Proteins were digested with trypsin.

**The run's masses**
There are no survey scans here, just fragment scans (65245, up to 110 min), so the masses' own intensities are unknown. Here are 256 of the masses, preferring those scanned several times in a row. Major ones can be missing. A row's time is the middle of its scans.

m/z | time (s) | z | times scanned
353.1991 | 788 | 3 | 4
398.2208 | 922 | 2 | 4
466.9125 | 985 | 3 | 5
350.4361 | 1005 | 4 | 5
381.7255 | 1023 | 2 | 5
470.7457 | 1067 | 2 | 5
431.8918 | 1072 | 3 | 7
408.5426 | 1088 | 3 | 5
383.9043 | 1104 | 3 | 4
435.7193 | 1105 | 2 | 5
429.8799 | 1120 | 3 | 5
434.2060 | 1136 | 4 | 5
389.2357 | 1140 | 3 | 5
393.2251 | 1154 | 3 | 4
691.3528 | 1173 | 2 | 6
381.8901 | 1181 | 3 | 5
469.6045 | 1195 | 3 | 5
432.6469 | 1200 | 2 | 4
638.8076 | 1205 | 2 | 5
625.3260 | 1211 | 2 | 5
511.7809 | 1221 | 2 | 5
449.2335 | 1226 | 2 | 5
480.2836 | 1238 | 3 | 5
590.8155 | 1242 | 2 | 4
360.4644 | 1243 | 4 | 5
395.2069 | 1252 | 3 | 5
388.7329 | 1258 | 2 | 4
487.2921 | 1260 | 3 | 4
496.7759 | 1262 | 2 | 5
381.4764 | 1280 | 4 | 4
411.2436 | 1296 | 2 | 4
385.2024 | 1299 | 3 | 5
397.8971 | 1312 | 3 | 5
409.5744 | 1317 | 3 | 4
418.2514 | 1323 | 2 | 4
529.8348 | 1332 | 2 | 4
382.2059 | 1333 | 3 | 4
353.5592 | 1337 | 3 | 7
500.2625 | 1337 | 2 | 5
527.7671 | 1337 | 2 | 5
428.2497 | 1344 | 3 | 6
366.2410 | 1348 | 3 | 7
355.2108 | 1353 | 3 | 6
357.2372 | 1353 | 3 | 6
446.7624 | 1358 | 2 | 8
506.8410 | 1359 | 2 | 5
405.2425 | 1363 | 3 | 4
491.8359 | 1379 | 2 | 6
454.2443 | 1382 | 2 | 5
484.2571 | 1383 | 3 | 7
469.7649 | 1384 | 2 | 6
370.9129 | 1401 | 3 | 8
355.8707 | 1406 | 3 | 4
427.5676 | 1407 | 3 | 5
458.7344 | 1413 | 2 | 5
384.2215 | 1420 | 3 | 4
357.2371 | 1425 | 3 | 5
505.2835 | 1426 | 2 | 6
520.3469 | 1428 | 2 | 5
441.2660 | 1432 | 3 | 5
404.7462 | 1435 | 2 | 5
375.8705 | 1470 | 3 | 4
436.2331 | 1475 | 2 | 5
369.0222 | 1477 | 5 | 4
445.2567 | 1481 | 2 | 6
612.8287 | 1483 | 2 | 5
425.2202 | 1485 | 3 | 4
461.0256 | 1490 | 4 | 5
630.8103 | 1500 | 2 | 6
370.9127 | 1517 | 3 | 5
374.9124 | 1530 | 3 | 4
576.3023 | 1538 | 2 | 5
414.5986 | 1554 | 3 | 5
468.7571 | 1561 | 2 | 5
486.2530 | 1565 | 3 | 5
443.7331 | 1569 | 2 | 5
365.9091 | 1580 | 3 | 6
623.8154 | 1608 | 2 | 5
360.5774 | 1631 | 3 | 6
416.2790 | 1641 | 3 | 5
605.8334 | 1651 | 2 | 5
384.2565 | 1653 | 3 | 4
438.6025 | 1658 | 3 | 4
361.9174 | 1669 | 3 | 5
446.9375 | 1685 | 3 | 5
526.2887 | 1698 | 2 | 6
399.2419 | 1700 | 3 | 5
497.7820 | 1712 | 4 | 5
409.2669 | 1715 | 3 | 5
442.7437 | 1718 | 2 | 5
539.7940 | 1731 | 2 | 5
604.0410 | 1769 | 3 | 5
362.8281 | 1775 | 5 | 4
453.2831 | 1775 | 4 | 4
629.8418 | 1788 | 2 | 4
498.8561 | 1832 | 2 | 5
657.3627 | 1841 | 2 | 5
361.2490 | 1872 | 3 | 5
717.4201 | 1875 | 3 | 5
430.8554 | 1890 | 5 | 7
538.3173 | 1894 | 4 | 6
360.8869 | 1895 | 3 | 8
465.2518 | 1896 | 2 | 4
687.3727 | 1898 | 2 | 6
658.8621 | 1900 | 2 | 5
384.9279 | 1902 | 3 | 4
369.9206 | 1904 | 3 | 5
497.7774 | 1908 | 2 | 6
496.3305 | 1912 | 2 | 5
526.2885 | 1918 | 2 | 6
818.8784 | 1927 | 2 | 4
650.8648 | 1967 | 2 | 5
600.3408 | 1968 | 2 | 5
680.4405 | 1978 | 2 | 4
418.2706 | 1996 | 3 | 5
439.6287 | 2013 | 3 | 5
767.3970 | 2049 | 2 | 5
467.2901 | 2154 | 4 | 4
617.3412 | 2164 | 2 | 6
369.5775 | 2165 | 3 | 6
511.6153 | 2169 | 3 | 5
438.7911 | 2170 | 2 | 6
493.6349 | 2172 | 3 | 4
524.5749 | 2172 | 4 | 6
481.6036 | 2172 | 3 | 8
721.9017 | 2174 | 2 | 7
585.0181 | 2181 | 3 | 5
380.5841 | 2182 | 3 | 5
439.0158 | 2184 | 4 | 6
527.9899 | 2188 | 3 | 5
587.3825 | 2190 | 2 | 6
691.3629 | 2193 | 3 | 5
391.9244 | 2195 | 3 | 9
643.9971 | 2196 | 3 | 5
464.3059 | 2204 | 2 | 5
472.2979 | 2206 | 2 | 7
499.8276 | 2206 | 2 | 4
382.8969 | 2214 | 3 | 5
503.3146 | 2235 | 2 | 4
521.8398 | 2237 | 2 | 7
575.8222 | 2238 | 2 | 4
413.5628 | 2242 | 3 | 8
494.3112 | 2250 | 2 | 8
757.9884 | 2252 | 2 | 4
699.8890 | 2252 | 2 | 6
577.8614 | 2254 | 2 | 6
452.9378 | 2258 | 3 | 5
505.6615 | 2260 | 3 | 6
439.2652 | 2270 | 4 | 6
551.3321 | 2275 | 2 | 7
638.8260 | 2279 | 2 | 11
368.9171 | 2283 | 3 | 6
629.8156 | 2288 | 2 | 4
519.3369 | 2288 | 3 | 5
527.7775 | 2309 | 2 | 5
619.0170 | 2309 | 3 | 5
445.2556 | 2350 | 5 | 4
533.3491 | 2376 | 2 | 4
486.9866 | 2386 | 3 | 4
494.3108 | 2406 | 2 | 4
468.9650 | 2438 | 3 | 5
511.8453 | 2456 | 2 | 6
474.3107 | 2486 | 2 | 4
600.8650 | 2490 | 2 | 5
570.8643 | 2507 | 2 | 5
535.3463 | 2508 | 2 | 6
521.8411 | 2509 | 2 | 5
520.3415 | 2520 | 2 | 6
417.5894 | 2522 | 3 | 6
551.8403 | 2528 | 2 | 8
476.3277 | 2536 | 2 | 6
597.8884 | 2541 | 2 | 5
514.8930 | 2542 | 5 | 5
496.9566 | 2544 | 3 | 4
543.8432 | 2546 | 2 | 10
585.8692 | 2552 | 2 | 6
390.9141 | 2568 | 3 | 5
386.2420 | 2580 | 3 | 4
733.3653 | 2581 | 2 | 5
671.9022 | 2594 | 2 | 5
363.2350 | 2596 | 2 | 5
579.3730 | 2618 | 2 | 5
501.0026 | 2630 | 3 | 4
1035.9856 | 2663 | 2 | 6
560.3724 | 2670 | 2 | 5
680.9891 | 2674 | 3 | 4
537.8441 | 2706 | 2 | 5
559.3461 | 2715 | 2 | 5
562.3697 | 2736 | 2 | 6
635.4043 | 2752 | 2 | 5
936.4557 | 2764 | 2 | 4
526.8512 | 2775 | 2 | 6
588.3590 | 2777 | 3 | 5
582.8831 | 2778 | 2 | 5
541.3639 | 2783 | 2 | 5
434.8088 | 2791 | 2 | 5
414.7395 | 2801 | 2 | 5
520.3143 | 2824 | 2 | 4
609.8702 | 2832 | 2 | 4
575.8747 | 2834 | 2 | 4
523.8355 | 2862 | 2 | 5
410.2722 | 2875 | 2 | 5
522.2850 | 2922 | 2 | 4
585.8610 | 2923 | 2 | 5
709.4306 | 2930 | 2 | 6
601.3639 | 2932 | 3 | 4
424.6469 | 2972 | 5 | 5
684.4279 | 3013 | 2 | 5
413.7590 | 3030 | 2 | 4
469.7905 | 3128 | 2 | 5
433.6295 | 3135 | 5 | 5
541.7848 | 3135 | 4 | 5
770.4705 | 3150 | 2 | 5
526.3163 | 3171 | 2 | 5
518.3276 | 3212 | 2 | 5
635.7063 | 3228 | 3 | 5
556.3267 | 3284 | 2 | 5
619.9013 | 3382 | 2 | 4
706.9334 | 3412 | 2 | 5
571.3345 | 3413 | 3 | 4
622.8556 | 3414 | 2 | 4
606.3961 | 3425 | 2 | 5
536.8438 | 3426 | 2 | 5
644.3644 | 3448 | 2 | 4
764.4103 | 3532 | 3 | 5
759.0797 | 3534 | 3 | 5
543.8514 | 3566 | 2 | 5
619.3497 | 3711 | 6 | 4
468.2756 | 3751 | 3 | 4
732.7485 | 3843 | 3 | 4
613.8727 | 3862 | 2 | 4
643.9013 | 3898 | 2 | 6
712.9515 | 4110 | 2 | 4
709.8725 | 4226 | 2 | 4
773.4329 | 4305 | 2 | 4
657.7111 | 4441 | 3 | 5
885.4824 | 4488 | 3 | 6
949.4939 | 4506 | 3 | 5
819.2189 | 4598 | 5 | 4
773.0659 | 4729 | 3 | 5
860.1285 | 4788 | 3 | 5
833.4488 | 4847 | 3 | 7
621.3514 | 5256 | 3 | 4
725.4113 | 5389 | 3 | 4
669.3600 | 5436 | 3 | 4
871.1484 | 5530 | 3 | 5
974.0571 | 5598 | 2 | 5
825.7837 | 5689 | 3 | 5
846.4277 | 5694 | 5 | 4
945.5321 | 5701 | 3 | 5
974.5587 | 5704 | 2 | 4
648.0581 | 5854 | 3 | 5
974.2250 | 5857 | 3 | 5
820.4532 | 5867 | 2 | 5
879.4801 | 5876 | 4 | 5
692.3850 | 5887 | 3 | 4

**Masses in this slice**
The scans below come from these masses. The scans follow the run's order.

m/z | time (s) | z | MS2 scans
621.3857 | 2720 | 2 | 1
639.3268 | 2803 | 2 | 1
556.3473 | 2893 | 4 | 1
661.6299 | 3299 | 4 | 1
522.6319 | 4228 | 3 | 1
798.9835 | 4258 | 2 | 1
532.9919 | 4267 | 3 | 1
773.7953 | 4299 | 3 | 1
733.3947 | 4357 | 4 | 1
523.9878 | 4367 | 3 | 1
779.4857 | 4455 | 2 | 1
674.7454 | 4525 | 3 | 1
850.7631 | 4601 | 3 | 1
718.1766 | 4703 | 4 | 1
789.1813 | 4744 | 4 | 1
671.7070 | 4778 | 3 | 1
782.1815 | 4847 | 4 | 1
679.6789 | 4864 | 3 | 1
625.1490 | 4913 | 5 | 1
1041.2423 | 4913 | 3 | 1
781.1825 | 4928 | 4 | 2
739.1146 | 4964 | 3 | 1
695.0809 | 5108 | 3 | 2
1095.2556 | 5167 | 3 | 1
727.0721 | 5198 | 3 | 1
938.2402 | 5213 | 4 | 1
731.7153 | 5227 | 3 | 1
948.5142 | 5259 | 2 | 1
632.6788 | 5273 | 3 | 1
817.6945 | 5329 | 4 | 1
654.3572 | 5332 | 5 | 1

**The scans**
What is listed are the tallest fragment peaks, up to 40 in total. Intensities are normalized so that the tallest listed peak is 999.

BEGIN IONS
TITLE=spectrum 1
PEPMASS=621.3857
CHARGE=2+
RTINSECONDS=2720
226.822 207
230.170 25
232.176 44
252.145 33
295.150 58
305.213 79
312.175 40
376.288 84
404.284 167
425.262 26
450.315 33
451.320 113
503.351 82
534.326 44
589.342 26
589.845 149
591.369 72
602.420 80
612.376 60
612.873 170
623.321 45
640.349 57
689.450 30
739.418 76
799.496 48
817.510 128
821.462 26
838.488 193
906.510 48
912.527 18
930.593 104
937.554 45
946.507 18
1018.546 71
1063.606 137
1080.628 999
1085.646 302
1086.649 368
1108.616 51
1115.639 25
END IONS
Explained peaks: y2 +HR at 312.18; y3 +L at 425.26; y5 +SQ at 640.35; y6 +V at 739.42; y7 +V at 838.49; b1 +[TMTpro]-V at 404.28; b2 +V at 503.35; b3 +V at 602.42; b4 +S at 689.45; b5 +Q at 817.51; b6 +L at 930.59; b7^2 +H at 534.33; y2-17 at 295.15; y5-17 at 623.32; y7-17 at 821.46; b5-18 at 799.50; a1 at 376.29; precursor-18^2 at 612.38; precursor-17^2 at 612.87; tag ion at 305.21
Suggested sequence: [TMTpro]-VVVSQLHR, probability 99%

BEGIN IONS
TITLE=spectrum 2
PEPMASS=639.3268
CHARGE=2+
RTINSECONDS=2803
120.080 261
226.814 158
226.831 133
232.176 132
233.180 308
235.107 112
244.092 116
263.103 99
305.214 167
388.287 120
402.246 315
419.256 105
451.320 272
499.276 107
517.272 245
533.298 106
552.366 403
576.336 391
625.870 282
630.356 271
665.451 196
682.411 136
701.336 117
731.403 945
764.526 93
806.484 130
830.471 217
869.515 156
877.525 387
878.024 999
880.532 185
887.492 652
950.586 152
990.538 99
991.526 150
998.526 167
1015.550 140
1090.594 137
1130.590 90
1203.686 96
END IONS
Explained peaks: y3 +QVR at 402.25; y4 +D at 517.27; y5 +I at 630.36; y6 +T at 731.40; y7 +V at 830.47; y8 +G at 887.49; y9 +Q at 1015.55; b2 +FD at 263.10; y9-17 at 998.53; y9-18^2 at 499.28; a2 at 235.11; immonium F at 120.08
Suggested sequence: FDQGVTIDQVR, probability 99%

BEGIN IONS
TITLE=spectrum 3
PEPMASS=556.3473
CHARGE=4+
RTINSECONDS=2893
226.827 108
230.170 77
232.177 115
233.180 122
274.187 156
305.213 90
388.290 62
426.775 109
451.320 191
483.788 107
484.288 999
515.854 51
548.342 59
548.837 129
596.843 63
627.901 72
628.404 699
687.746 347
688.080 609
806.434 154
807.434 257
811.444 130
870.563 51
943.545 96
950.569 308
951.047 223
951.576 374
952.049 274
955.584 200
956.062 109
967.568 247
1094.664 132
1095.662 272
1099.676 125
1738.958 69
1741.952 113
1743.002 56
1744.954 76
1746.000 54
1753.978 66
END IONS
Explained peaks: y1 +K[TMTpro] at 451.32; y3^2 +FK[TMTpro] at 515.85; y5^2 +PQ at 628.40; b2^2 +[TMTpro]-K[TMTpro]D at 426.78; b3 +D at 967.57; b3^2 at 484.29; b5^2 +PQ at 596.84; tag ion at 305.21
Suggested sequence: [TMTpro]-K[TMTpro]DDPQFK[TMTpro]K[TMTpro], probability 98%

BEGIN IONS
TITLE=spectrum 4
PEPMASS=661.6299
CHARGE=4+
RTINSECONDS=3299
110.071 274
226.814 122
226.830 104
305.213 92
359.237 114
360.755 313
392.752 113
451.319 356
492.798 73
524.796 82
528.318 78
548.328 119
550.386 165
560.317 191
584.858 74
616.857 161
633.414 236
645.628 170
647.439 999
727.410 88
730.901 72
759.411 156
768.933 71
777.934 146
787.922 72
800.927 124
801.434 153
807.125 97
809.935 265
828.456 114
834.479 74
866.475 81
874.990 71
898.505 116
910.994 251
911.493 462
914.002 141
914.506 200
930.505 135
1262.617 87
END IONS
Explained peaks: y1 +K[TMTpro] at 451.32; y2 +V at 550.39; y3 +P at 647.44; y4^2 +H at 392.75; b6^2 at 524.80; b7^2 +A at 560.32; b8^2 +L at 616.86; b10^2 +NN at 730.90; b11^2 +G at 759.41; b12^2 +T at 809.94; b13^2 +L at 866.48; b14^2 +Q at 930.51; b12-18^2 at 800.93; precursor-64^4 at 645.63; immonium H at 110.07; tag ion at 305.21; b12-18^2 isotope at 801.43
Suggested sequence: [TMTpro]-RNM[Oxidation]INVALNNGTLQHPVK[TMTpro], probability 99%

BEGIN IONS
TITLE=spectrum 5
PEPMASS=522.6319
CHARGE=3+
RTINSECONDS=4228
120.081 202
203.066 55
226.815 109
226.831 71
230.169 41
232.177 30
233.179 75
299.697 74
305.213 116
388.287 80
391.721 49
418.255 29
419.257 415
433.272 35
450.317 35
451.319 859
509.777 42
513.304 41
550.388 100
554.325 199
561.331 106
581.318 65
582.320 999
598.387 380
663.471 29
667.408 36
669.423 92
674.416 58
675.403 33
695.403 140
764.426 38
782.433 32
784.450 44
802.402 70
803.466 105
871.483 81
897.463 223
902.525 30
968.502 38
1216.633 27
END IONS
Explained peaks: y1 +K[TMTpro] at 451.32; y2 +F at 598.39; y2^2 at 299.70; y3 +A at 669.42; y4 +D at 784.45; y5 +S at 871.48; b1 +[TMTpro]-N at 419.26; b2 +Y at 582.32; b3 +L at 695.40; b4 +S at 782.43; b5 +D at 897.46; b6 +A at 968.50; b4-18 at 764.43; a2 at 554.33; a3 at 667.41; internal SD at 203.07; immonium F at 120.08; tag ion at 305.21
Suggested sequence: [TMTpro]-NYLSDAFK[TMTpro], probability 99%
Further peaks fit a co-eluting peptide: [TMTpro]-QAGIEVLVK[TMTpro]/3 at m/z 522.33, with y2 at 550.39; b3 at 561.33; y3 at 663.47; b4 at 674.42; b6 at 902.53

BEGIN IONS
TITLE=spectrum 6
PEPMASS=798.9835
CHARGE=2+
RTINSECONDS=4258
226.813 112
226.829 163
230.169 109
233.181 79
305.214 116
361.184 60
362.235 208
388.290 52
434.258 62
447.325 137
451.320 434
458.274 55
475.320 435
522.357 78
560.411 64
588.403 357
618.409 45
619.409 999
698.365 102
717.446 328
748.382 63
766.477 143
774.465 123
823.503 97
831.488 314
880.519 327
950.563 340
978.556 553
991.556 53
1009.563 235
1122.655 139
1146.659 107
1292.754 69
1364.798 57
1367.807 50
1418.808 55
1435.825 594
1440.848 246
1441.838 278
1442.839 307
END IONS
Explained peaks: y1 +K[TMTpro] at 451.32; y2 +A at 522.36; y3 +P at 619.41; y4 +F at 766.48; y5 +G at 823.50; y6 +G at 880.52; y7 +E at 1009.56; y8 +I at 1122.66; b1 +[TMTpro]-G at 362.24; b2 +L at 475.32; b3 +I at 588.40; b4 +E at 717.45; b5 +G at 774.47; b6 +G at 831.49; b7 +F at 978.56; y7-18 at 991.56; a2 at 447.33; a3 at 560.41; a7 at 950.56; tag ion at 305.21
Suggested sequence: [TMTpro]-GLIEGGFPAK[TMTpro], probability 99%

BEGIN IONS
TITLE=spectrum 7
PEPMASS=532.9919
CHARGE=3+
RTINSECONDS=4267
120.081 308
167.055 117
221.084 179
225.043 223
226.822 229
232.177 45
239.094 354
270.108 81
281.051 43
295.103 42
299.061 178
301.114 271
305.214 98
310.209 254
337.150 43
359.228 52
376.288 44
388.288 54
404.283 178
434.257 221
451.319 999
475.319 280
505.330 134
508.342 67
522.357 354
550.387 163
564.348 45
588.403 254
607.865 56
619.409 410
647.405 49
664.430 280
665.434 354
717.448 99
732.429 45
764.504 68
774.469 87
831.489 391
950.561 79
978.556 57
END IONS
The same neutral mass as scan 6, at another charge and at about the same time. Shared peaks include that scan's b3, b4, b5, b6, b7, y1, y2 and y3.
Explained peaks: y1 +K[TMTpro] at 451.32; y2 +A at 522.36; y3 +P at 619.41; y3^2 at 310.21; b2 +[TMTpro]-GL at 475.32; b3 +I at 588.40; b4 +E at 717.45; b5 +G at 774.47; b6 +G at 831.49; b7 +F at 978.56; y2-17 at 505.33; a7 at 950.56; immonium F at 120.08; tag ion at 305.21
Suggested sequence: [TMTpro]-GLIEGGFPAK[TMTpro], probability 99%

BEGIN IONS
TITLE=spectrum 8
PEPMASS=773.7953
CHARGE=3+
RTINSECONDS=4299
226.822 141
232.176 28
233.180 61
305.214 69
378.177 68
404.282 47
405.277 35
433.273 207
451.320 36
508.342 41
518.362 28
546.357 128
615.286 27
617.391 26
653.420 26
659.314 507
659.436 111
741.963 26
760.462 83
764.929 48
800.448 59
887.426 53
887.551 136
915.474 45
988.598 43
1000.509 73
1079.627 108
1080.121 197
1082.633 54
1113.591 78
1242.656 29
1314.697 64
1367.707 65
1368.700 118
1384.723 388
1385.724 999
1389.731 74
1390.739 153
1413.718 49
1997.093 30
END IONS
Explained peaks: y1 +K[TMTpro] at 451.32; y2 +G at 508.34; y4 +YE at 800.45; y5 +D at 915.47; b1 +[TMTpro]-V at 404.28; b6^2 at 653.42; tag ion at 305.21
Suggested sequence: [TMTpro]-VNLEIK[TMTpro]VDYEGK[TMTpro], probability 90%
Further peaks fit a co-eluting peptide: [TMTpro]-QILLDTYYGR/2 at m/z 773.43, with b2 at 546.36; y5 at 659.31; y7 at 887.43; b5 at 887.55; b6 at 988.60; y8 at 1000.51; y9 at 1113.59

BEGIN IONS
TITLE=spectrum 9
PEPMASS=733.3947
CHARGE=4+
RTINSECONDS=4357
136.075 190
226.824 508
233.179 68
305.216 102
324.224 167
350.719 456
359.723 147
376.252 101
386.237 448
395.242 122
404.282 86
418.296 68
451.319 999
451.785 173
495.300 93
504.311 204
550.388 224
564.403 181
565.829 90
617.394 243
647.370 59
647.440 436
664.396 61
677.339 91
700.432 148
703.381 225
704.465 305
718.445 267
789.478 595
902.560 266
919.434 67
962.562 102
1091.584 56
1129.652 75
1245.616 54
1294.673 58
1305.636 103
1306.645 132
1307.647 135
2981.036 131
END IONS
Explained peaks: y1 +K[TMTpro] at 451.32; y2 +V at 550.39; y3 +P at 647.44; y3^2 at 324.22; y4 +G at 704.47; y7 +GNS at 962.56; b1 +[TMTpro]-A at 376.25; b2 +Q at 504.31; b3 +L at 617.39; b4 +T at 718.45; b5 +A at 789.48; b6 +I at 902.56; b4-18 at 700.43; b9-18 at 1129.65; immonium Y at 136.08; tag ion at 305.22
Suggested sequence: [TMTpro]-AQLTAISGTYVGQMDQGNSGPVK[TMTpro], probability 99%

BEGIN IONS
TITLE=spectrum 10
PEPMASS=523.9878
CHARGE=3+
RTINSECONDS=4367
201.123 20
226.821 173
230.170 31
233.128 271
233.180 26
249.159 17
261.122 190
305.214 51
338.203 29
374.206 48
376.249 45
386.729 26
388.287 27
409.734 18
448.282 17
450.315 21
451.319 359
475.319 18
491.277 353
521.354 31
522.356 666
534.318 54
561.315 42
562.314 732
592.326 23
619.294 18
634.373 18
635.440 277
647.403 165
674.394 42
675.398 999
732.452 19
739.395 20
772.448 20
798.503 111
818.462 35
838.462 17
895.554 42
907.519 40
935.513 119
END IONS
Explained peaks: y1 +K[TMTpro] at 451.32; y2 +A at 522.36; y3 +L at 635.44; y4 +Y at 798.50; y5 +P at 895.55; y5^2 at 448.28; b1 +[TMTpro]-A at 376.25; b2 +D at 491.28; b3 +A at 562.31; b4 +L at 675.40; b5 +P at 772.45; b6 +Y at 935.51; a3 at 534.32; a4 at 647.40; a6 at 907.52; internal PY-28 at 233.13; internal PY at 261.12; internal LPY at 374.21; tag ion at 305.21
Suggested sequence: [TMTpro]-ADALPYLAK[TMTpro], probability 99%

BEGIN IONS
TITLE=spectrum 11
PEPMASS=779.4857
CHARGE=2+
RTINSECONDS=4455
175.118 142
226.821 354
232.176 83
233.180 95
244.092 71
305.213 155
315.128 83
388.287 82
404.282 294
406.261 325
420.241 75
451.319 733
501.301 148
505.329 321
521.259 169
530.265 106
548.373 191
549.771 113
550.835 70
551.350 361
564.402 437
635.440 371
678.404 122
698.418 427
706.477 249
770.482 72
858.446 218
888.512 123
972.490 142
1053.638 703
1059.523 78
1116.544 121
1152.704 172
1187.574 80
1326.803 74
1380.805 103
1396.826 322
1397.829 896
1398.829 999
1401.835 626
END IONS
Explained peaks: y1 +R at 175.12; y10 at 1053.64; y11 +V at 1152.70; b1 +[TMTpro]-T at 406.26; b2 +V at 505.33; b6 at 888.51; precursor-18^2 at 770.48; tag ion at 305.21
Suggested sequence: [TMTpro]-TVPASQIVAIVR, probability 90%
Further peaks fit a co-eluting peptide: [TMTpro]-VFFC[Carbamidomethyl]NSGAEANEAALK[TMTpro]/3 at m/z 779.41, with y1 at 451.32; b2 at 551.35; y2 at 564.40; y3 at 635.44; b3 at 698.42; y4 at 706.48; b4 at 858.45; b5 at 972.49; b6 at 1059.52; b7 at 1116.54; b8 at 1187.57

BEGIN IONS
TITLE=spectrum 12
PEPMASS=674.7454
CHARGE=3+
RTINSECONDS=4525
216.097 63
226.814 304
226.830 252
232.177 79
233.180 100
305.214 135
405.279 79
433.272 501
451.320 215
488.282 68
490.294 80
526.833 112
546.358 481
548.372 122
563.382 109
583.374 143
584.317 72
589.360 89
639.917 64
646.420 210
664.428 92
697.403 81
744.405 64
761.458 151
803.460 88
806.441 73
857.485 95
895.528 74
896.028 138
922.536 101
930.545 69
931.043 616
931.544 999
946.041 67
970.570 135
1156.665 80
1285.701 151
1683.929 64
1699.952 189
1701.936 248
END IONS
Explained peaks: y6 at 744.41; y7 +L at 857.49; y8 +I at 970.57; y10 +SV at 1156.67; y11 +E at 1285.70; b4^2 at 526.83; b5^2 +I at 583.37; b6^2 +L at 639.92; b8^2 +NE at 761.46; tag ion at 305.21
Suggested sequence: [TMTpro]-K[TMTpro]ESVILNEVLNR, probability 90%

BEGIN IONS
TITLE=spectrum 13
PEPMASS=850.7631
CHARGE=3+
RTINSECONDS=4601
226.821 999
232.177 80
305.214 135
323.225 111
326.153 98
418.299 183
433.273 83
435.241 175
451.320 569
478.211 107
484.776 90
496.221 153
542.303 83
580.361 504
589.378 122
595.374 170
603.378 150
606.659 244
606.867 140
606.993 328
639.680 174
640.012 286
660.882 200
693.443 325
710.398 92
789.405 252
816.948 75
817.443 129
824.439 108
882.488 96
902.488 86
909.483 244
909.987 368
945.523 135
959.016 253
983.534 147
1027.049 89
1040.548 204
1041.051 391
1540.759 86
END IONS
Explained peaks: y1 +K[TMTpro] at 451.32; y3 +GS at 595.37; y4 +D at 710.40; y5 +N at 824.44; b1 +[TMTpro]-L at 418.30; b5 at 882.49; b6 +T at 983.53; tag ion at 305.21
Suggested sequence: [TMTpro]-LFETSTPSFTYM[Oxidation]NDGSK[TMTpro] picked at isotope +1, probability 85%; alternatively [TMTpro]-LFETSTP[Oxidation]SFTYMNDGSK[TMTpro] picked at isotope +1, probability 5%

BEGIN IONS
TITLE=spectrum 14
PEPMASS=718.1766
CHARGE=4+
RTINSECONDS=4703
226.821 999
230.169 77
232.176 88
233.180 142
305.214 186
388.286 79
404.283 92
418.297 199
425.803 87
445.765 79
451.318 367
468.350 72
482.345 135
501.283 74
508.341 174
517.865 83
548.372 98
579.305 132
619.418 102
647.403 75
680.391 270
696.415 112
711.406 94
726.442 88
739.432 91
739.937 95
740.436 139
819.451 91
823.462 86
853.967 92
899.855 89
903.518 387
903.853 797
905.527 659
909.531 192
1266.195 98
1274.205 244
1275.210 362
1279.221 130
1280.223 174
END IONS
Explained peaks: y1 +K[TMTpro] at 451.32; y3 +EM at 711.41; y6^2 +TFK[TMTpro] at 696.42; y9^2 +AED at 853.97; b1 +[TMTpro]-I at 418.30; b2^2 +K[TMTpro] at 425.80; b3^2 +L at 482.35; b4^2 +A at 517.87; b8^2 at 739.94; tag ion at 305.21; b8^2 isotope at 740.44
Suggested sequence: [TMTpro]-IK[TMTpro]LAEAEDTFK[TMTpro]EMK[TMTpro], probability 99%

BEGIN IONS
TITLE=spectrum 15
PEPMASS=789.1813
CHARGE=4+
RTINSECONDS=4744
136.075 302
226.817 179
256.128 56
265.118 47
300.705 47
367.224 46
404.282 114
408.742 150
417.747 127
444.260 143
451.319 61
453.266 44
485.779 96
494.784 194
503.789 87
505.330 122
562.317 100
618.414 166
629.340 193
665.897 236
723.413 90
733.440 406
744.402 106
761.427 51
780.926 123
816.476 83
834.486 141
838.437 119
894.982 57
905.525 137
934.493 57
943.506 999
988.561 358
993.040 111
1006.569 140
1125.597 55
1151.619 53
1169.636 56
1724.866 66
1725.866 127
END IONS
Explained peaks: y6 at 761.43; y8^2 +HK[TMTpro] at 665.90; y9^2 +D at 723.41; y10^2 +D at 780.93; y11^2 +D at 838.44; y12^2 +I at 894.98; y13^2 +P at 943.51; y13^3 at 629.34; y14^2 +V at 993.04; b1 +[TMTpro]-V at 404.28; b2 +T at 505.33; b3 +L at 618.41; b4 +D at 733.44; b5 +T at 834.49; b6 +A at 905.53; b7 +T at 1006.57; b8 +Y at 1169.64; y6-17 at 744.40; y13-18^2 at 934.49; b5-18 at 816.48; b7-18 at 988.56; b8-18 at 1151.62; internal TY at 265.12; immonium Y at 136.08
Suggested sequence: [TMTpro]-VTLDTATYVPIDDDHK[TMTpro]W[Dioxidation]VVLGR, probability 80%; alternatively something else, probability 20%

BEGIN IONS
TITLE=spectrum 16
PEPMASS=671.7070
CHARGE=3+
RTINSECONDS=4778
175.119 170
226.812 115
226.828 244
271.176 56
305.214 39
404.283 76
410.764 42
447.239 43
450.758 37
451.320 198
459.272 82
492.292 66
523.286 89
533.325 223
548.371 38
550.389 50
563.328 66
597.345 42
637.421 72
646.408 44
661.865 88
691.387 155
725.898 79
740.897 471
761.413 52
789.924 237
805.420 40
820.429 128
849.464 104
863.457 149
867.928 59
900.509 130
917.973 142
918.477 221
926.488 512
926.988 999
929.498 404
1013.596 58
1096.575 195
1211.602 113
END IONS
Explained peaks: y1 +R at 175.12; y4 +GFI at 492.29; y5 +A at 563.33; y6 +Q at 691.39; y7 +E at 820.43; y9 +LY at 1096.58; y10 +D at 1211.60; y12^2 +LR at 740.90; y13^2 +E at 805.42; b1 +[TMTpro]-V at 404.28; b2 +E at 533.33; b3 +L at 646.41; b5^2 +RD at 459.27; b7^2 +LY at 597.35; b8^2 +E at 661.87; b9^2 +Q at 725.90; b10^2 +A at 761.41; b11^2 +G at 789.92; b12^2 +F at 863.46; y2-17 at 271.18; b5-17 at 900.51; b5-17^2 at 450.76; b6-17 at 1013.60; tag ion at 305.21
Suggested sequence: [TMTpro]-VELRDLYEQAGFIR, probability 99%

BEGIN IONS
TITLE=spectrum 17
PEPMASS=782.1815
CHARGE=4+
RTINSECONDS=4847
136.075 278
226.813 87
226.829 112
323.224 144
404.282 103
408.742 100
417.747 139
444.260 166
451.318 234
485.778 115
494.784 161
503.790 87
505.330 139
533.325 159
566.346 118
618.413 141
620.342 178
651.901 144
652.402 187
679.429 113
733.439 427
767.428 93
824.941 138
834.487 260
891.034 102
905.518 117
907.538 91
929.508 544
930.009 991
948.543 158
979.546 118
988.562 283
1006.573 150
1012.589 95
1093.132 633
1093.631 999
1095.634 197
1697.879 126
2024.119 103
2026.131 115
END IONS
Explained peaks: y8^2 at 651.90; y13^2 at 929.51; b1 +[TMTpro]-V at 404.28; b2 +T at 505.33; b3 +L at 618.41; b4 +D at 733.44; b5 +T at 834.49; b6 +A at 905.52; b7 +T at 1006.57; b7-18 at 988.56; immonium Y at 136.08; y8^2 isotope at 652.40; y13^2 isotope at 930.01
Suggested sequence: [TMTpro]-VTLDTATYVPIDDDHK[TMTpro]W[Trp->Kynurenin]VVLGR, probability 25%; alternatively something else, probability 75%

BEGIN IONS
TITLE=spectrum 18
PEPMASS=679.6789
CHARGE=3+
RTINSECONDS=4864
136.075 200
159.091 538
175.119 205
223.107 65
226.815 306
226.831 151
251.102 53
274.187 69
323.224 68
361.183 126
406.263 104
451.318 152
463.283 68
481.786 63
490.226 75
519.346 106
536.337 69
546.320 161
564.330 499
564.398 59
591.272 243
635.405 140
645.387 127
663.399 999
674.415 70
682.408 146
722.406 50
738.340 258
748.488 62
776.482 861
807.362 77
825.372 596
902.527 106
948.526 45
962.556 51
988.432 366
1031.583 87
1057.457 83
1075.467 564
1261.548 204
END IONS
Explained peaks: y1 +R at 175.12; y3 +AD at 361.18; y4 +E at 490.23; y5 +T at 591.27; y6 +F at 738.34; y7 +S at 825.37; y8 +Y at 988.43; y9 +S at 1075.47; y10 +W at 1261.55; b1 +[TMTpro]-T at 406.26; b2 +G at 463.28; b3 +T at 564.33; b4 +V at 663.40; b5 +L at 776.48; b6 +W at 962.56; y7-18 at 807.36; y9-18 at 1057.46; b3-18 at 546.32; b4-18 at 645.39; b7-18 at 1031.58; a3 at 536.34; a4 at 635.41; a5 at 748.49; internal SY-28 at 223.11; internal SY at 251.10; immonium Y at 136.08; immonium W at 159.09
Suggested sequence: [TMTpro]-TGTVLWSYSFTEADR, probability 99%

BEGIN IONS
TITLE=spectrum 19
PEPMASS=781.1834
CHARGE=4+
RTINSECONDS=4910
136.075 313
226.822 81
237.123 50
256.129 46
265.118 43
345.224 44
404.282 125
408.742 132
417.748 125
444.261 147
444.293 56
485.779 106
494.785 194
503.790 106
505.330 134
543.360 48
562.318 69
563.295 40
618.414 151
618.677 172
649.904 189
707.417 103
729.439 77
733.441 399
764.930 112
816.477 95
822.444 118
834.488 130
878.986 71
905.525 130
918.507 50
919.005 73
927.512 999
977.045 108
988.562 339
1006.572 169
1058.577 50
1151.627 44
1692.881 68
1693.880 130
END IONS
Explained peaks: y3 +LGR at 345.22; y4 +V at 444.29; y5 +V at 543.36; y6 +W at 729.44; y8^2 +HK[TMTpro] at 649.90; y9^2 +D at 707.42; y10^2 +D at 764.93; y11^2 +D at 822.44; y12^2 +I at 878.99; y13^2 +P at 927.51; y13^3 at 618.68; y14^2 +V at 977.05; y15^2 +Y at 1058.58; b1 +[TMTpro]-V at 404.28; b2 +T at 505.33; b3 +L at 618.41; b4 +D at 733.44; b5 +T at 834.49; b6 +A at 905.53; b7 +T at 1006.57; y13-18^2 at 918.51; y13-17^2 at 919.01; b5-18 at 816.48; b7-18 at 988.56; b8-18 at 1151.63; internal TY-28 at 237.12; internal TY at 265.12; immonium Y at 136.08
Suggested sequence: [TMTpro]-VTLDTATYVPIDDDHK[TMTpro]WVVLGR, probability 99%

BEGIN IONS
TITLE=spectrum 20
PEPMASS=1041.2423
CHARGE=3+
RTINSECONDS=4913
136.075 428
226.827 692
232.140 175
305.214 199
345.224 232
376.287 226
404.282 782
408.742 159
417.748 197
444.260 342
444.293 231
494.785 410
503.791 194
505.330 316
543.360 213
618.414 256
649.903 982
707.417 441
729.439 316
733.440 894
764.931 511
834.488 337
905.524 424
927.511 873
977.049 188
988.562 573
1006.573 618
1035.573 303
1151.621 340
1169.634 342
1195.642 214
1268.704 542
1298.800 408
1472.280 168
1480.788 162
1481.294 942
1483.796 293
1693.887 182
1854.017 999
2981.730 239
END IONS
The same neutral mass as scan 19, at another charge and at about the same time. Recurring here: scan 19's y4, y5, y6, y8^2, y9^2, y10^2, y13^2 and y14^2.
Explained peaks: y2 +GR at 232.14; y3 +L at 345.22; y4 +V at 444.29; y5 +V at 543.36; y6 +W at 729.44; y8 +HK[TMTpro] at 1298.80; y8^2 at 649.90; y9^2 +D at 707.42; y10^2 +D at 764.93; y13 +PID at 1854.02; y13^2 at 927.51; y14^2 +V at 977.05; b1 +[TMTpro]-V at 404.28; b2 +T at 505.33; b3 +L at 618.41; b4 +D at 733.44; b5 +T at 834.49; b6 +A at 905.52; b7 +T at 1006.57; b8 +Y at 1169.63; b9 +V at 1268.70; b7-18 at 988.56; b8-18 at 1151.62; a1 at 376.29; precursor-17^3 at 1035.57; immonium Y at 136.08; tag ion at 305.21
Suggested sequence: [TMTpro]-VTLDTATYVPIDDDHK[TMTpro]WVVLGR, probability 99%

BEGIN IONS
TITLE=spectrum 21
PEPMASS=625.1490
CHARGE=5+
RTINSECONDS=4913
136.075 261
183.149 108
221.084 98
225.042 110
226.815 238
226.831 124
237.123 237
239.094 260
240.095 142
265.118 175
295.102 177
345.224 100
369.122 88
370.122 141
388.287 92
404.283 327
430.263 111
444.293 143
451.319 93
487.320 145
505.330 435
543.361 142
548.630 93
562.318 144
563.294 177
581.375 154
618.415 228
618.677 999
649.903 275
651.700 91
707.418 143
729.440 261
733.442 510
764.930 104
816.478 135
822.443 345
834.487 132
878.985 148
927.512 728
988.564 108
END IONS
The same neutral mass as scan 20, at another charge and at about the same time. Shared peaks include scan 20's y3, y4, y5, y6, y8^2, y9^2, y10^2 and y13^2.
Explained peaks: y3 +LGR at 345.22; y4 +V at 444.29; y5 +V at 543.36; y6 +W at 729.44; y7^2 +K[TMTpro] at 581.38; y8^2 +H at 649.90; y9^2 +D at 707.42; y10^2 +D at 764.93; y11^2 +D at 822.44; y11^3 at 548.63; y12^2 +I at 878.99; y13^2 +P at 927.51; y13^3 at 618.68; y14^3 +V at 651.70; b1 +[TMTpro]-V at 404.28; b2 +T at 505.33; b3 +L at 618.42; b4 +D at 733.44; b5 +T at 834.49; b2-18 at 487.32; b5-18 at 816.48; b7-18 at 988.56; internal TY-28 at 237.12; internal TY at 265.12; immonium Y at 136.08
Suggested sequence: [TMTpro]-VTLDTATYVPIDDDHK[TMTpro]WVVLGR, probability 99%

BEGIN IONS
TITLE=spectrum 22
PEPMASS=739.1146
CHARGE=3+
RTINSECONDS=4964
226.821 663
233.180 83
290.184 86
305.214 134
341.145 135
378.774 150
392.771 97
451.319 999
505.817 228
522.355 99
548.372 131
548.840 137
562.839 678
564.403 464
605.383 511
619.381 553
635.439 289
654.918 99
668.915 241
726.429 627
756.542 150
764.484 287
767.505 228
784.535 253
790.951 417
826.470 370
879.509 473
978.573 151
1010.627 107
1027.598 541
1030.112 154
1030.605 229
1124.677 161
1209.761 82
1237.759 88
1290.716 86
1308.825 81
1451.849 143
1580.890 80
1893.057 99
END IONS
Explained peaks: y1 +K[TMTpro] at 451.32; y2 +I at 564.40; y3 +A at 635.44; y4 +E at 764.48; y5 +D at 879.51; y6 +V at 978.57; b4 at 784.54; b4^2 at 392.77; b6 +PE at 1010.63; b6^2 at 505.82; b7 +N at 1124.68; b7^2 at 562.84; b8 +L at 1237.76; b8^2 at 619.38; b9^2 +V at 668.92; b10 +D at 1451.85; b10^2 at 726.43; b11 +E at 1580.89; b11^2 at 790.95; b12^2 +A at 826.47; b4-17 at 767.51; a4 at 756.54; a8 at 1209.76; internal PEN at 341.15; tag ion at 305.21
Suggested sequence: [TMTpro]-RLPIPENLVDEAIK[TMTpro], probability 99%

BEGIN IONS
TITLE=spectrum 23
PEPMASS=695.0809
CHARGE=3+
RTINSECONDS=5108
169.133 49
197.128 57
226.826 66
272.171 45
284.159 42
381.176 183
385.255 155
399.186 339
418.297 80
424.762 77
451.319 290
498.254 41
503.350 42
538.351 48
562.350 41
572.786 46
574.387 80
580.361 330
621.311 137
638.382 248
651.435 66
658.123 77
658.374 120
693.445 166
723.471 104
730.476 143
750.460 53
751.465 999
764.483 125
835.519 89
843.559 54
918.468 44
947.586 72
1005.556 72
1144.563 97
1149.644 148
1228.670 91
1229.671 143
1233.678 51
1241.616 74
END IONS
Explained peaks: y1 +K[TMTpro] at 451.32; y2 +E at 580.36; y3 +L at 693.45; y4 +A at 764.48; y5 +A at 835.52; b1 +[TMTpro]-I at 418.30; b3 +YG at 638.38; b4 +I at 751.47; b6 +PV at 947.59; b8 +SD at 1149.64; y2-18 at 562.35; y10-17^2 at 658.37; a4 at 723.47; internal PV-28 at 169.13; internal PV at 197.13; internal PVS at 284.16; internal PVSD at 399.19; internal PVSDV at 498.25
Suggested sequence: [TMTpro]-IYGIPVSDVAALEK[TMTpro], probability 99%
Further peaks fit a co-eluting peptide: [TMTpro]-VVAVGLPPESMSLDIPR/3 at m/z 695.39, with y2 at 272.17; y3 at 385.26; b2 at 503.35; b3 at 574.39; b5 at 730.48; b6 at 843.56; y8 at 918.47; y10 at 1144.56; y11 at 1241.62

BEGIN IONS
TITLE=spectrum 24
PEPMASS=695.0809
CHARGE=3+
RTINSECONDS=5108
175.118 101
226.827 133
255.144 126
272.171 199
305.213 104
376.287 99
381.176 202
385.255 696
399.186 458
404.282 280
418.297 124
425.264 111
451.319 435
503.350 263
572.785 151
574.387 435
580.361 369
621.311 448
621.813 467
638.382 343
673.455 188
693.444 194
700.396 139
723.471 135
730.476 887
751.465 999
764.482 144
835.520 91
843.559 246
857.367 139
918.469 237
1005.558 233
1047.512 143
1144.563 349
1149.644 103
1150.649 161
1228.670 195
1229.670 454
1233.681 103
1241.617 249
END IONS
Same precursor as scan 23 and at about the same time. Recurring here: that scan's b3, b4, b8, y1, y2, y3, y4 and y5.
Explained peaks: y1 +K[TMTpro] at 451.32; y2 +E at 580.36; y3 +L at 693.44; y4 +A at 764.48; y5 +A at 835.52; b1 +[TMTpro]-I at 418.30; b3 +YG at 638.38; b4 +I at 751.47; b8 at 1149.64; a4 at 723.47; internal PVSD at 399.19; tag ion at 305.21
Suggested sequence: [TMTpro]-IYGIPVSDVAALEK[TMTpro], probability 99%
Further peaks fit a co-eluting peptide: [TMTpro]-VVAVGLPPESMSLDIPR/3 at m/z 695.39, with y1 at 175.12; y2 at 272.17; y3 at 385.26; b2 at 503.35; b3 at 574.39; b4 at 673.46; y6 at 700.40; b5 at 730.48; b6 at 843.56; y8 at 918.47; y9 at 1047.51; y10 at 1144.56; y11 at 1241.62

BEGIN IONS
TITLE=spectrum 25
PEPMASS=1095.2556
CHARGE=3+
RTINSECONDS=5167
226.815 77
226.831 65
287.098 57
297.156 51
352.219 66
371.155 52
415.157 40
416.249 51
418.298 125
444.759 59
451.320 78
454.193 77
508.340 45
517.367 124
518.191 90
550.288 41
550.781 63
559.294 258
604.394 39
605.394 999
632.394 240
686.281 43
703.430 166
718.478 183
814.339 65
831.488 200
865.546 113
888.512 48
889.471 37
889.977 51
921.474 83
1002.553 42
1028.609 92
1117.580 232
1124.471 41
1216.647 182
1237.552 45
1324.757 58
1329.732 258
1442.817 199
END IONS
Explained peaks: y1 +K[TMTpro] at 451.32; y2 +G at 508.34; y3 +P at 605.39; y4 +L at 718.48; y5 +F at 865.55; y6 +Y at 1028.61; y9 +PAQ at 1324.76; y14^2 at 921.47; b1 +[TMTpro]-I at 418.30; b2 +V at 517.37; b3 +D at 632.39; b4 +A at 703.43; b5 +Q at 831.49; b6 +G at 888.51; b7 +N at 1002.55; b8 +D at 1117.58; b9 +V at 1216.65; b10 +L at 1329.73; b11 +I at 1442.82; y14-64^2 at 889.47; a3 at 604.39; internal GND at 287.10; internal PAQ at 297.16; internal PGTD at 371.16; internal QGND at 415.16; internal PGTDM[Oxidation] at 518.19; y14-64^2 isotope at 889.98
Suggested sequence: [TMTpro]-IVDAQGNDVLIPGTDM[Oxidation]PAQYFLPGK[TMTpro], probability 99%

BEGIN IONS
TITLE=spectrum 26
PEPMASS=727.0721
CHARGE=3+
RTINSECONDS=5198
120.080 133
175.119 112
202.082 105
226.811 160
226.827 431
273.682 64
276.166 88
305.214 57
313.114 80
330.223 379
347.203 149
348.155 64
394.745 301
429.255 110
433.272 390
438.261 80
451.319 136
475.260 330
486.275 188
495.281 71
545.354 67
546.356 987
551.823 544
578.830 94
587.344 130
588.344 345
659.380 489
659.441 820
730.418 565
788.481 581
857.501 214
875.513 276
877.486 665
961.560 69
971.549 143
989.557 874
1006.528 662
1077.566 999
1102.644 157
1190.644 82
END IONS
Explained peaks: y1 +R at 175.12; y2 +T at 276.17; y3 +A at 347.20; y4 +Q at 475.26; y5 +L at 588.34; y6 +A at 659.38; y7 +A at 730.42; y8 +F at 877.49; y9 +E at 1006.53; y10 +A at 1077.57; y11 +I at 1190.64; b1 +[TMTpro]-Q at 433.27; b2 +L at 546.36; b3 +L at 659.44; b4 +E at 788.48; b5 +S at 875.51; b6 +N at 989.56; b7 +I at 1102.64; b5-18 at 857.50; b6-18 at 971.55; a6 at 961.56; internal SN at 202.08; internal AEF at 348.16; immonium F at 120.08; tag ion at 305.21
Suggested sequence: [TMTpro]-QLLESNIAEFAALQATR, probability 99%

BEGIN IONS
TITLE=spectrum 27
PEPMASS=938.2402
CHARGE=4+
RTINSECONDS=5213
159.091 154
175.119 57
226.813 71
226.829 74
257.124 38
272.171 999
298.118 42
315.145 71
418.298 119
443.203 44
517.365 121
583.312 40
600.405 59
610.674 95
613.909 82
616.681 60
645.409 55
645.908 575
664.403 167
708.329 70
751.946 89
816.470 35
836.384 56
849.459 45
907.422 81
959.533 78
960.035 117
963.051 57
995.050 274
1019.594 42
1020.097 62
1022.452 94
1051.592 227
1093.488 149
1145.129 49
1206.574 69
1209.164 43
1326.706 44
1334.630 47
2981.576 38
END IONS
Explained peaks: y1 +R at 175.12; y2 +P at 272.17; y6 at 708.33; y7 +Q at 836.38; y8 +A at 907.42; y9 +D at 1022.45; y10 +A at 1093.49; y11 +L at 1206.57; y12 +Q at 1334.63; b1 +[TMTpro]-I at 418.30; b2 +V at 517.37; b3 +M[Oxidation] at 664.40; b6^2 +PPK[TMTpro] at 645.91; b8^2 +PD at 751.95; b9^2 +E at 816.47; b12^2 +NTA at 959.53; b13^2 +A at 995.05; b14^2 +L at 1051.59; b3-64 at 600.41; internal QQ at 257.12; internal WQ at 315.15; internal WQQ at 443.20; immonium W at 159.09; b12^2 isotope at 960.04
Suggested sequence: [TMTpro]-IVM[Oxidation]PPK[TMTpro]PDENTAALWQQLADAQSSFDPR, probability 99%

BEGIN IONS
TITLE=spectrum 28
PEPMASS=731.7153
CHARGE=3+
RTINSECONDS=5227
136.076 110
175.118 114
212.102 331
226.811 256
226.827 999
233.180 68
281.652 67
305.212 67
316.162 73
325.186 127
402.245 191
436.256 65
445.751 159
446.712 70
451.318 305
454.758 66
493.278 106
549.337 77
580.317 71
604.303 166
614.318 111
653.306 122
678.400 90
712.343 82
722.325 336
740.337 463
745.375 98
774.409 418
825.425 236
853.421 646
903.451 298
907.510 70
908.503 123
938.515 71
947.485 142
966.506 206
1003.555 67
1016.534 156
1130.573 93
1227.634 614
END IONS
Explained peaks: y1 +R at 175.12; y3 +NI at 402.25; y5 +SD at 604.30; y7 +GI at 774.41; y8 +E at 903.45; y9 +L at 1016.53; y10 +N at 1130.57; y11 +P at 1227.63; y11^2 at 614.32; b2 +[TMTpro]-GM at 493.28; b3 +C[Carbamidomethyl] at 653.31; b4 +S at 740.34; b5 +L at 853.42; b6 +I at 966.51; b4-18 at 722.33; a4 at 712.34; a5 at 825.43; a6 at 938.52; internal PN at 212.10; internal IPN at 325.19; tag ion at 305.21
Suggested sequence: [TMTpro]-GMC[Carbamidomethyl]SLIPNLEGISDNIR, probability 98%

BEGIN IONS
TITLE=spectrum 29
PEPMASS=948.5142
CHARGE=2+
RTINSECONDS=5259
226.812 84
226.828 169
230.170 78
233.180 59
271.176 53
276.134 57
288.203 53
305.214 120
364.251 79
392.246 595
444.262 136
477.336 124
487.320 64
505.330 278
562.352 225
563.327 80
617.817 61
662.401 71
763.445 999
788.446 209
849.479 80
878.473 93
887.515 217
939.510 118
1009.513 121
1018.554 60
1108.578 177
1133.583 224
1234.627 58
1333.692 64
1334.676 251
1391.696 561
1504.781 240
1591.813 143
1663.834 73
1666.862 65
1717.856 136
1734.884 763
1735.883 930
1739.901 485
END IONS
Explained peaks: y2 +IR at 288.20; y4 +FQ at 563.33; y5 +V at 662.40; y6 +T at 763.45; y7 +D at 878.47; y8 +M at 1009.51; y9 +V at 1108.58; y11 +PE at 1334.68; y12 +G at 1391.70; y13 +I at 1504.78; b1 +[TMTpro]-S at 392.25; b2 +I at 505.33; b3 +G at 562.35; b5 +PE at 788.45; b6 +V at 887.52; b7 +M at 1018.55; b8 +D at 1133.58; b9 +T at 1234.63; b10 +V at 1333.69; y2-17 at 271.18; b2-18 at 487.32; a1 at 364.25; a2 at 477.34; precursor-18^2 at 939.51; internal FQ at 276.13; tag ion at 305.21
Suggested sequence: [TMTpro]-SIGPEVMDTVFQIR, probability 99%

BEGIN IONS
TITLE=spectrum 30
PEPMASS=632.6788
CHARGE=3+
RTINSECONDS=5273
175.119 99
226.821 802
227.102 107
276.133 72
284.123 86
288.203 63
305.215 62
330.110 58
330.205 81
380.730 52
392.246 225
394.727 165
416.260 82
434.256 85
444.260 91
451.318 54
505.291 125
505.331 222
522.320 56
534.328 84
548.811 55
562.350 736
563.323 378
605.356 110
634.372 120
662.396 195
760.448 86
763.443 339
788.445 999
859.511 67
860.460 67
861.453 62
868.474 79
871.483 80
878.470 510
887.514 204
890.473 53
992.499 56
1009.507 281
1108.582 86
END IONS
Same neutral mass as scan 29, in a different charge state and at about the same time. Shared peaks include scan 29's b6, y2, y4, y5, y6, y7, y8 and y9.
Explained peaks: y1 +R at 175.12; y2 +I at 288.20; y3 +Q at 416.26; y4 +F at 563.32; y5 +V at 662.40; y6 +T at 763.44; y7 +D at 878.47; y8 +M at 1009.51; y9 +V at 1108.58; b1 +[TMTpro]-S at 392.25; b2 +I at 505.33; b3 +G at 562.35; b5 +PE at 788.45; b6 +V at 887.51; y7-18 at 860.46; y7-17 at 861.45; a5 at 760.45; internal PE at 227.10; internal FQ at 276.13; internal GPE at 284.12; tag ion at 305.22
Suggested sequence: [TMTpro]-SIGPEVMDTVFQIR, probability 99%

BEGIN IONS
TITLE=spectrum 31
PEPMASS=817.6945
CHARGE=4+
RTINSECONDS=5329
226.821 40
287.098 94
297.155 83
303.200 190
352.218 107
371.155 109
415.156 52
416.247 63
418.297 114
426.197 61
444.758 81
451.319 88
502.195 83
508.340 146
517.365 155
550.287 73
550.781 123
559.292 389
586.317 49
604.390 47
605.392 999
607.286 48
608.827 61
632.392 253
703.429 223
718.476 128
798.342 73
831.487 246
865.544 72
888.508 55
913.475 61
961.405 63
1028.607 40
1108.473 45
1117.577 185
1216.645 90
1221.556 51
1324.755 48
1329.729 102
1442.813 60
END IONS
Compared with scan 25, the neutral mass is about 16.00 Da lighter. Shared peaks include scan 25's b11, y1, y2, y3, y4, y5, y6 and y9. Moved by the same mass, divided by the ion's charge: that scan's y14^2 to 913.48.
Explained peaks: y1 +K[TMTpro] at 451.32; y2 +G at 508.34; y3 +P at 605.39; y3^2 at 303.20; y4 +L at 718.48; y5 +F at 865.54; y6 +Y at 1028.61; y9 +PAQ at 1324.76; y14^2 at 913.48; b1 +[TMTpro]-I at 418.30; b2 +V at 517.37; b3 +D at 632.39; b4 +A at 703.43; b5 +Q at 831.49; b6 +G at 888.51; b8 +ND at 1117.58; b9 +V at 1216.65; b10 +L at 1329.73; b11 +I at 1442.81; internal GND at 287.10; internal PAQ at 297.16; internal PGTD at 371.16; internal QGND at 415.16; internal PGTDM at 502.20; internal PAQYF at 607.29
Suggested sequence: [TMTpro]-IVDAQGNDVLIPGTDMPAQYFLPGK[TMTpro], probability 99%

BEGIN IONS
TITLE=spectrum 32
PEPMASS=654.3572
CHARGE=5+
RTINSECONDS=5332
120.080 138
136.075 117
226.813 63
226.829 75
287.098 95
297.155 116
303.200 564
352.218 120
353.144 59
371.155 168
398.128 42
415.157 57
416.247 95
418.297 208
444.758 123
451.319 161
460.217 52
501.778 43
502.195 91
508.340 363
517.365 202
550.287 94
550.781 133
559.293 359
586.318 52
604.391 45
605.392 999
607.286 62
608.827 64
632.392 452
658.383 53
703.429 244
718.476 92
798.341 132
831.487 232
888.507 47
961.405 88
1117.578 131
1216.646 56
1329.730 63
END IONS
Same neutral mass as scan 31, at another charge and at about the same time. The peaks in common include that scan's b8, b9, b10, y1, y2, y3, y3^2 and y4.
Explained peaks: y1 +K[TMTpro] at 451.32; y2 +G at 508.34; y3 +P at 605.39; y3^2 at 303.20; y4 +L at 718.48; b1 +[TMTpro]-I at 418.30; b2 +V at 517.37; b3 +D at 632.39; b4 +A at 703.43; b5 +Q at 831.49; b6 +G at 888.51; b8 +ND at 1117.58; b9 +V at 1216.65; b10 +L at 1329.73; a3 at 604.39; internal GND at 287.10; internal PAQ at 297.16; internal PGTD at 371.16; internal QGND at 415.16; internal PAQY at 460.22; internal PGTDM at 502.20; internal PAQYF at 607.29; immonium F at 120.08; immonium Y at 136.08
Suggested sequence: [TMTpro]-IVDAQGNDVLIPGTDMPAQYFLPGK[TMTpro], probability 99%

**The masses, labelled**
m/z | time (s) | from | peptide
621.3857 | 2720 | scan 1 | [TMTpro]-VVVSQLHR
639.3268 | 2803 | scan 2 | FDQGVTIDQVR
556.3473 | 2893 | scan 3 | [TMTpro]-K[TMTpro]DDPQFK[TMTpro]K[TMTpro]
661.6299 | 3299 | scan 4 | [TMTpro]-RNM[Oxidation]INVALNNGTLQHPVK[TMTpro]
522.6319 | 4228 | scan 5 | [TMTpro]-NYLSDAFK[TMTpro]
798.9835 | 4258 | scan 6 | [TMTpro]-GLIEGGFPAK[TMTpro]
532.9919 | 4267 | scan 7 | [TMTpro]-GLIEGGFPAK[TMTpro]
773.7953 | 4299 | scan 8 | [TMTpro]-VNLEIK[TMTpro]VDYEGK[TMTpro]
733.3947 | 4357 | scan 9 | [TMTpro]-AQLTAISGTYVGQMDQGNSGPVK[TMTpro]
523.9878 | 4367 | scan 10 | [TMTpro]-ADALPYLAK[TMTpro]
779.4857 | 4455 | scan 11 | [TMTpro]-TVPASQIVAIVR
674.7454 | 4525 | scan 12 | [TMTpro]-K[TMTpro]ESVILNEVLNR
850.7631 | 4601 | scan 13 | [TMTpro]-LFETSTPSFTYM[Oxidation]NDGSK[TMTpro] picked at isotope +1 (site uncertain)
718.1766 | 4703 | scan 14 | [TMTpro]-IK[TMTpro]LAEAEDTFK[TMTpro]EMK[TMTpro]
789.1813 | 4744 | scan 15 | [TMTpro]-VTLDTATYVPIDDDHK[TMTpro]W[Dioxidation]VVLGR (uncertain)
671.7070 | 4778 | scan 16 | [TMTpro]-VELRDLYEQAGFIR
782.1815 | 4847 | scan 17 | [TMTpro]-VTLDTATYVPIDDDHK[TMTpro]W[Trp->Kynurenin]VVLGR (only a guess)
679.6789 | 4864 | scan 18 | [TMTpro]-TGTVLWSYSFTEADR
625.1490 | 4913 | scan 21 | [TMTpro]-VTLDTATYVPIDDDHK[TMTpro]WVVLGR
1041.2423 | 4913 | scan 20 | [TMTpro]-VTLDTATYVPIDDDHK[TMTpro]WVVLGR
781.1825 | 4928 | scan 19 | [TMTpro]-VTLDTATYVPIDDDHK[TMTpro]WVVLGR
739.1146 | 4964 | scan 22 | [TMTpro]-RLPIPENLVDEAIK[TMTpro]
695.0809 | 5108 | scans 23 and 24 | [TMTpro]-IYGIPVSDVAALEK[TMTpro]
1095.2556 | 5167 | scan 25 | [TMTpro]-IVDAQGNDVLIPGTDM[Oxidation]PAQYFLPGK[TMTpro]
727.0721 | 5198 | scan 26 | [TMTpro]-QLLESNIAEFAALQATR
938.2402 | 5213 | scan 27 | [TMTpro]-IVM[Oxidation]PPK[TMTpro]PDENTAALWQQLADAQSSFDPR
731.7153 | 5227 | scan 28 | [TMTpro]-GMC[Carbamidomethyl]SLIPNLEGISDNIR
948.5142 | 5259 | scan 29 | [TMTpro]-SIGPEVMDTVFQIR
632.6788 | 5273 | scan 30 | [TMTpro]-SIGPEVMDTVFQIR
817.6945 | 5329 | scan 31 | [TMTpro]-IVDAQGNDVLIPGTDMPAQYFLPGK[TMTpro]
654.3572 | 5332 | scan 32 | [TMTpro]-IVDAQGNDVLIPGTDMPAQYFLPGK[TMTpro]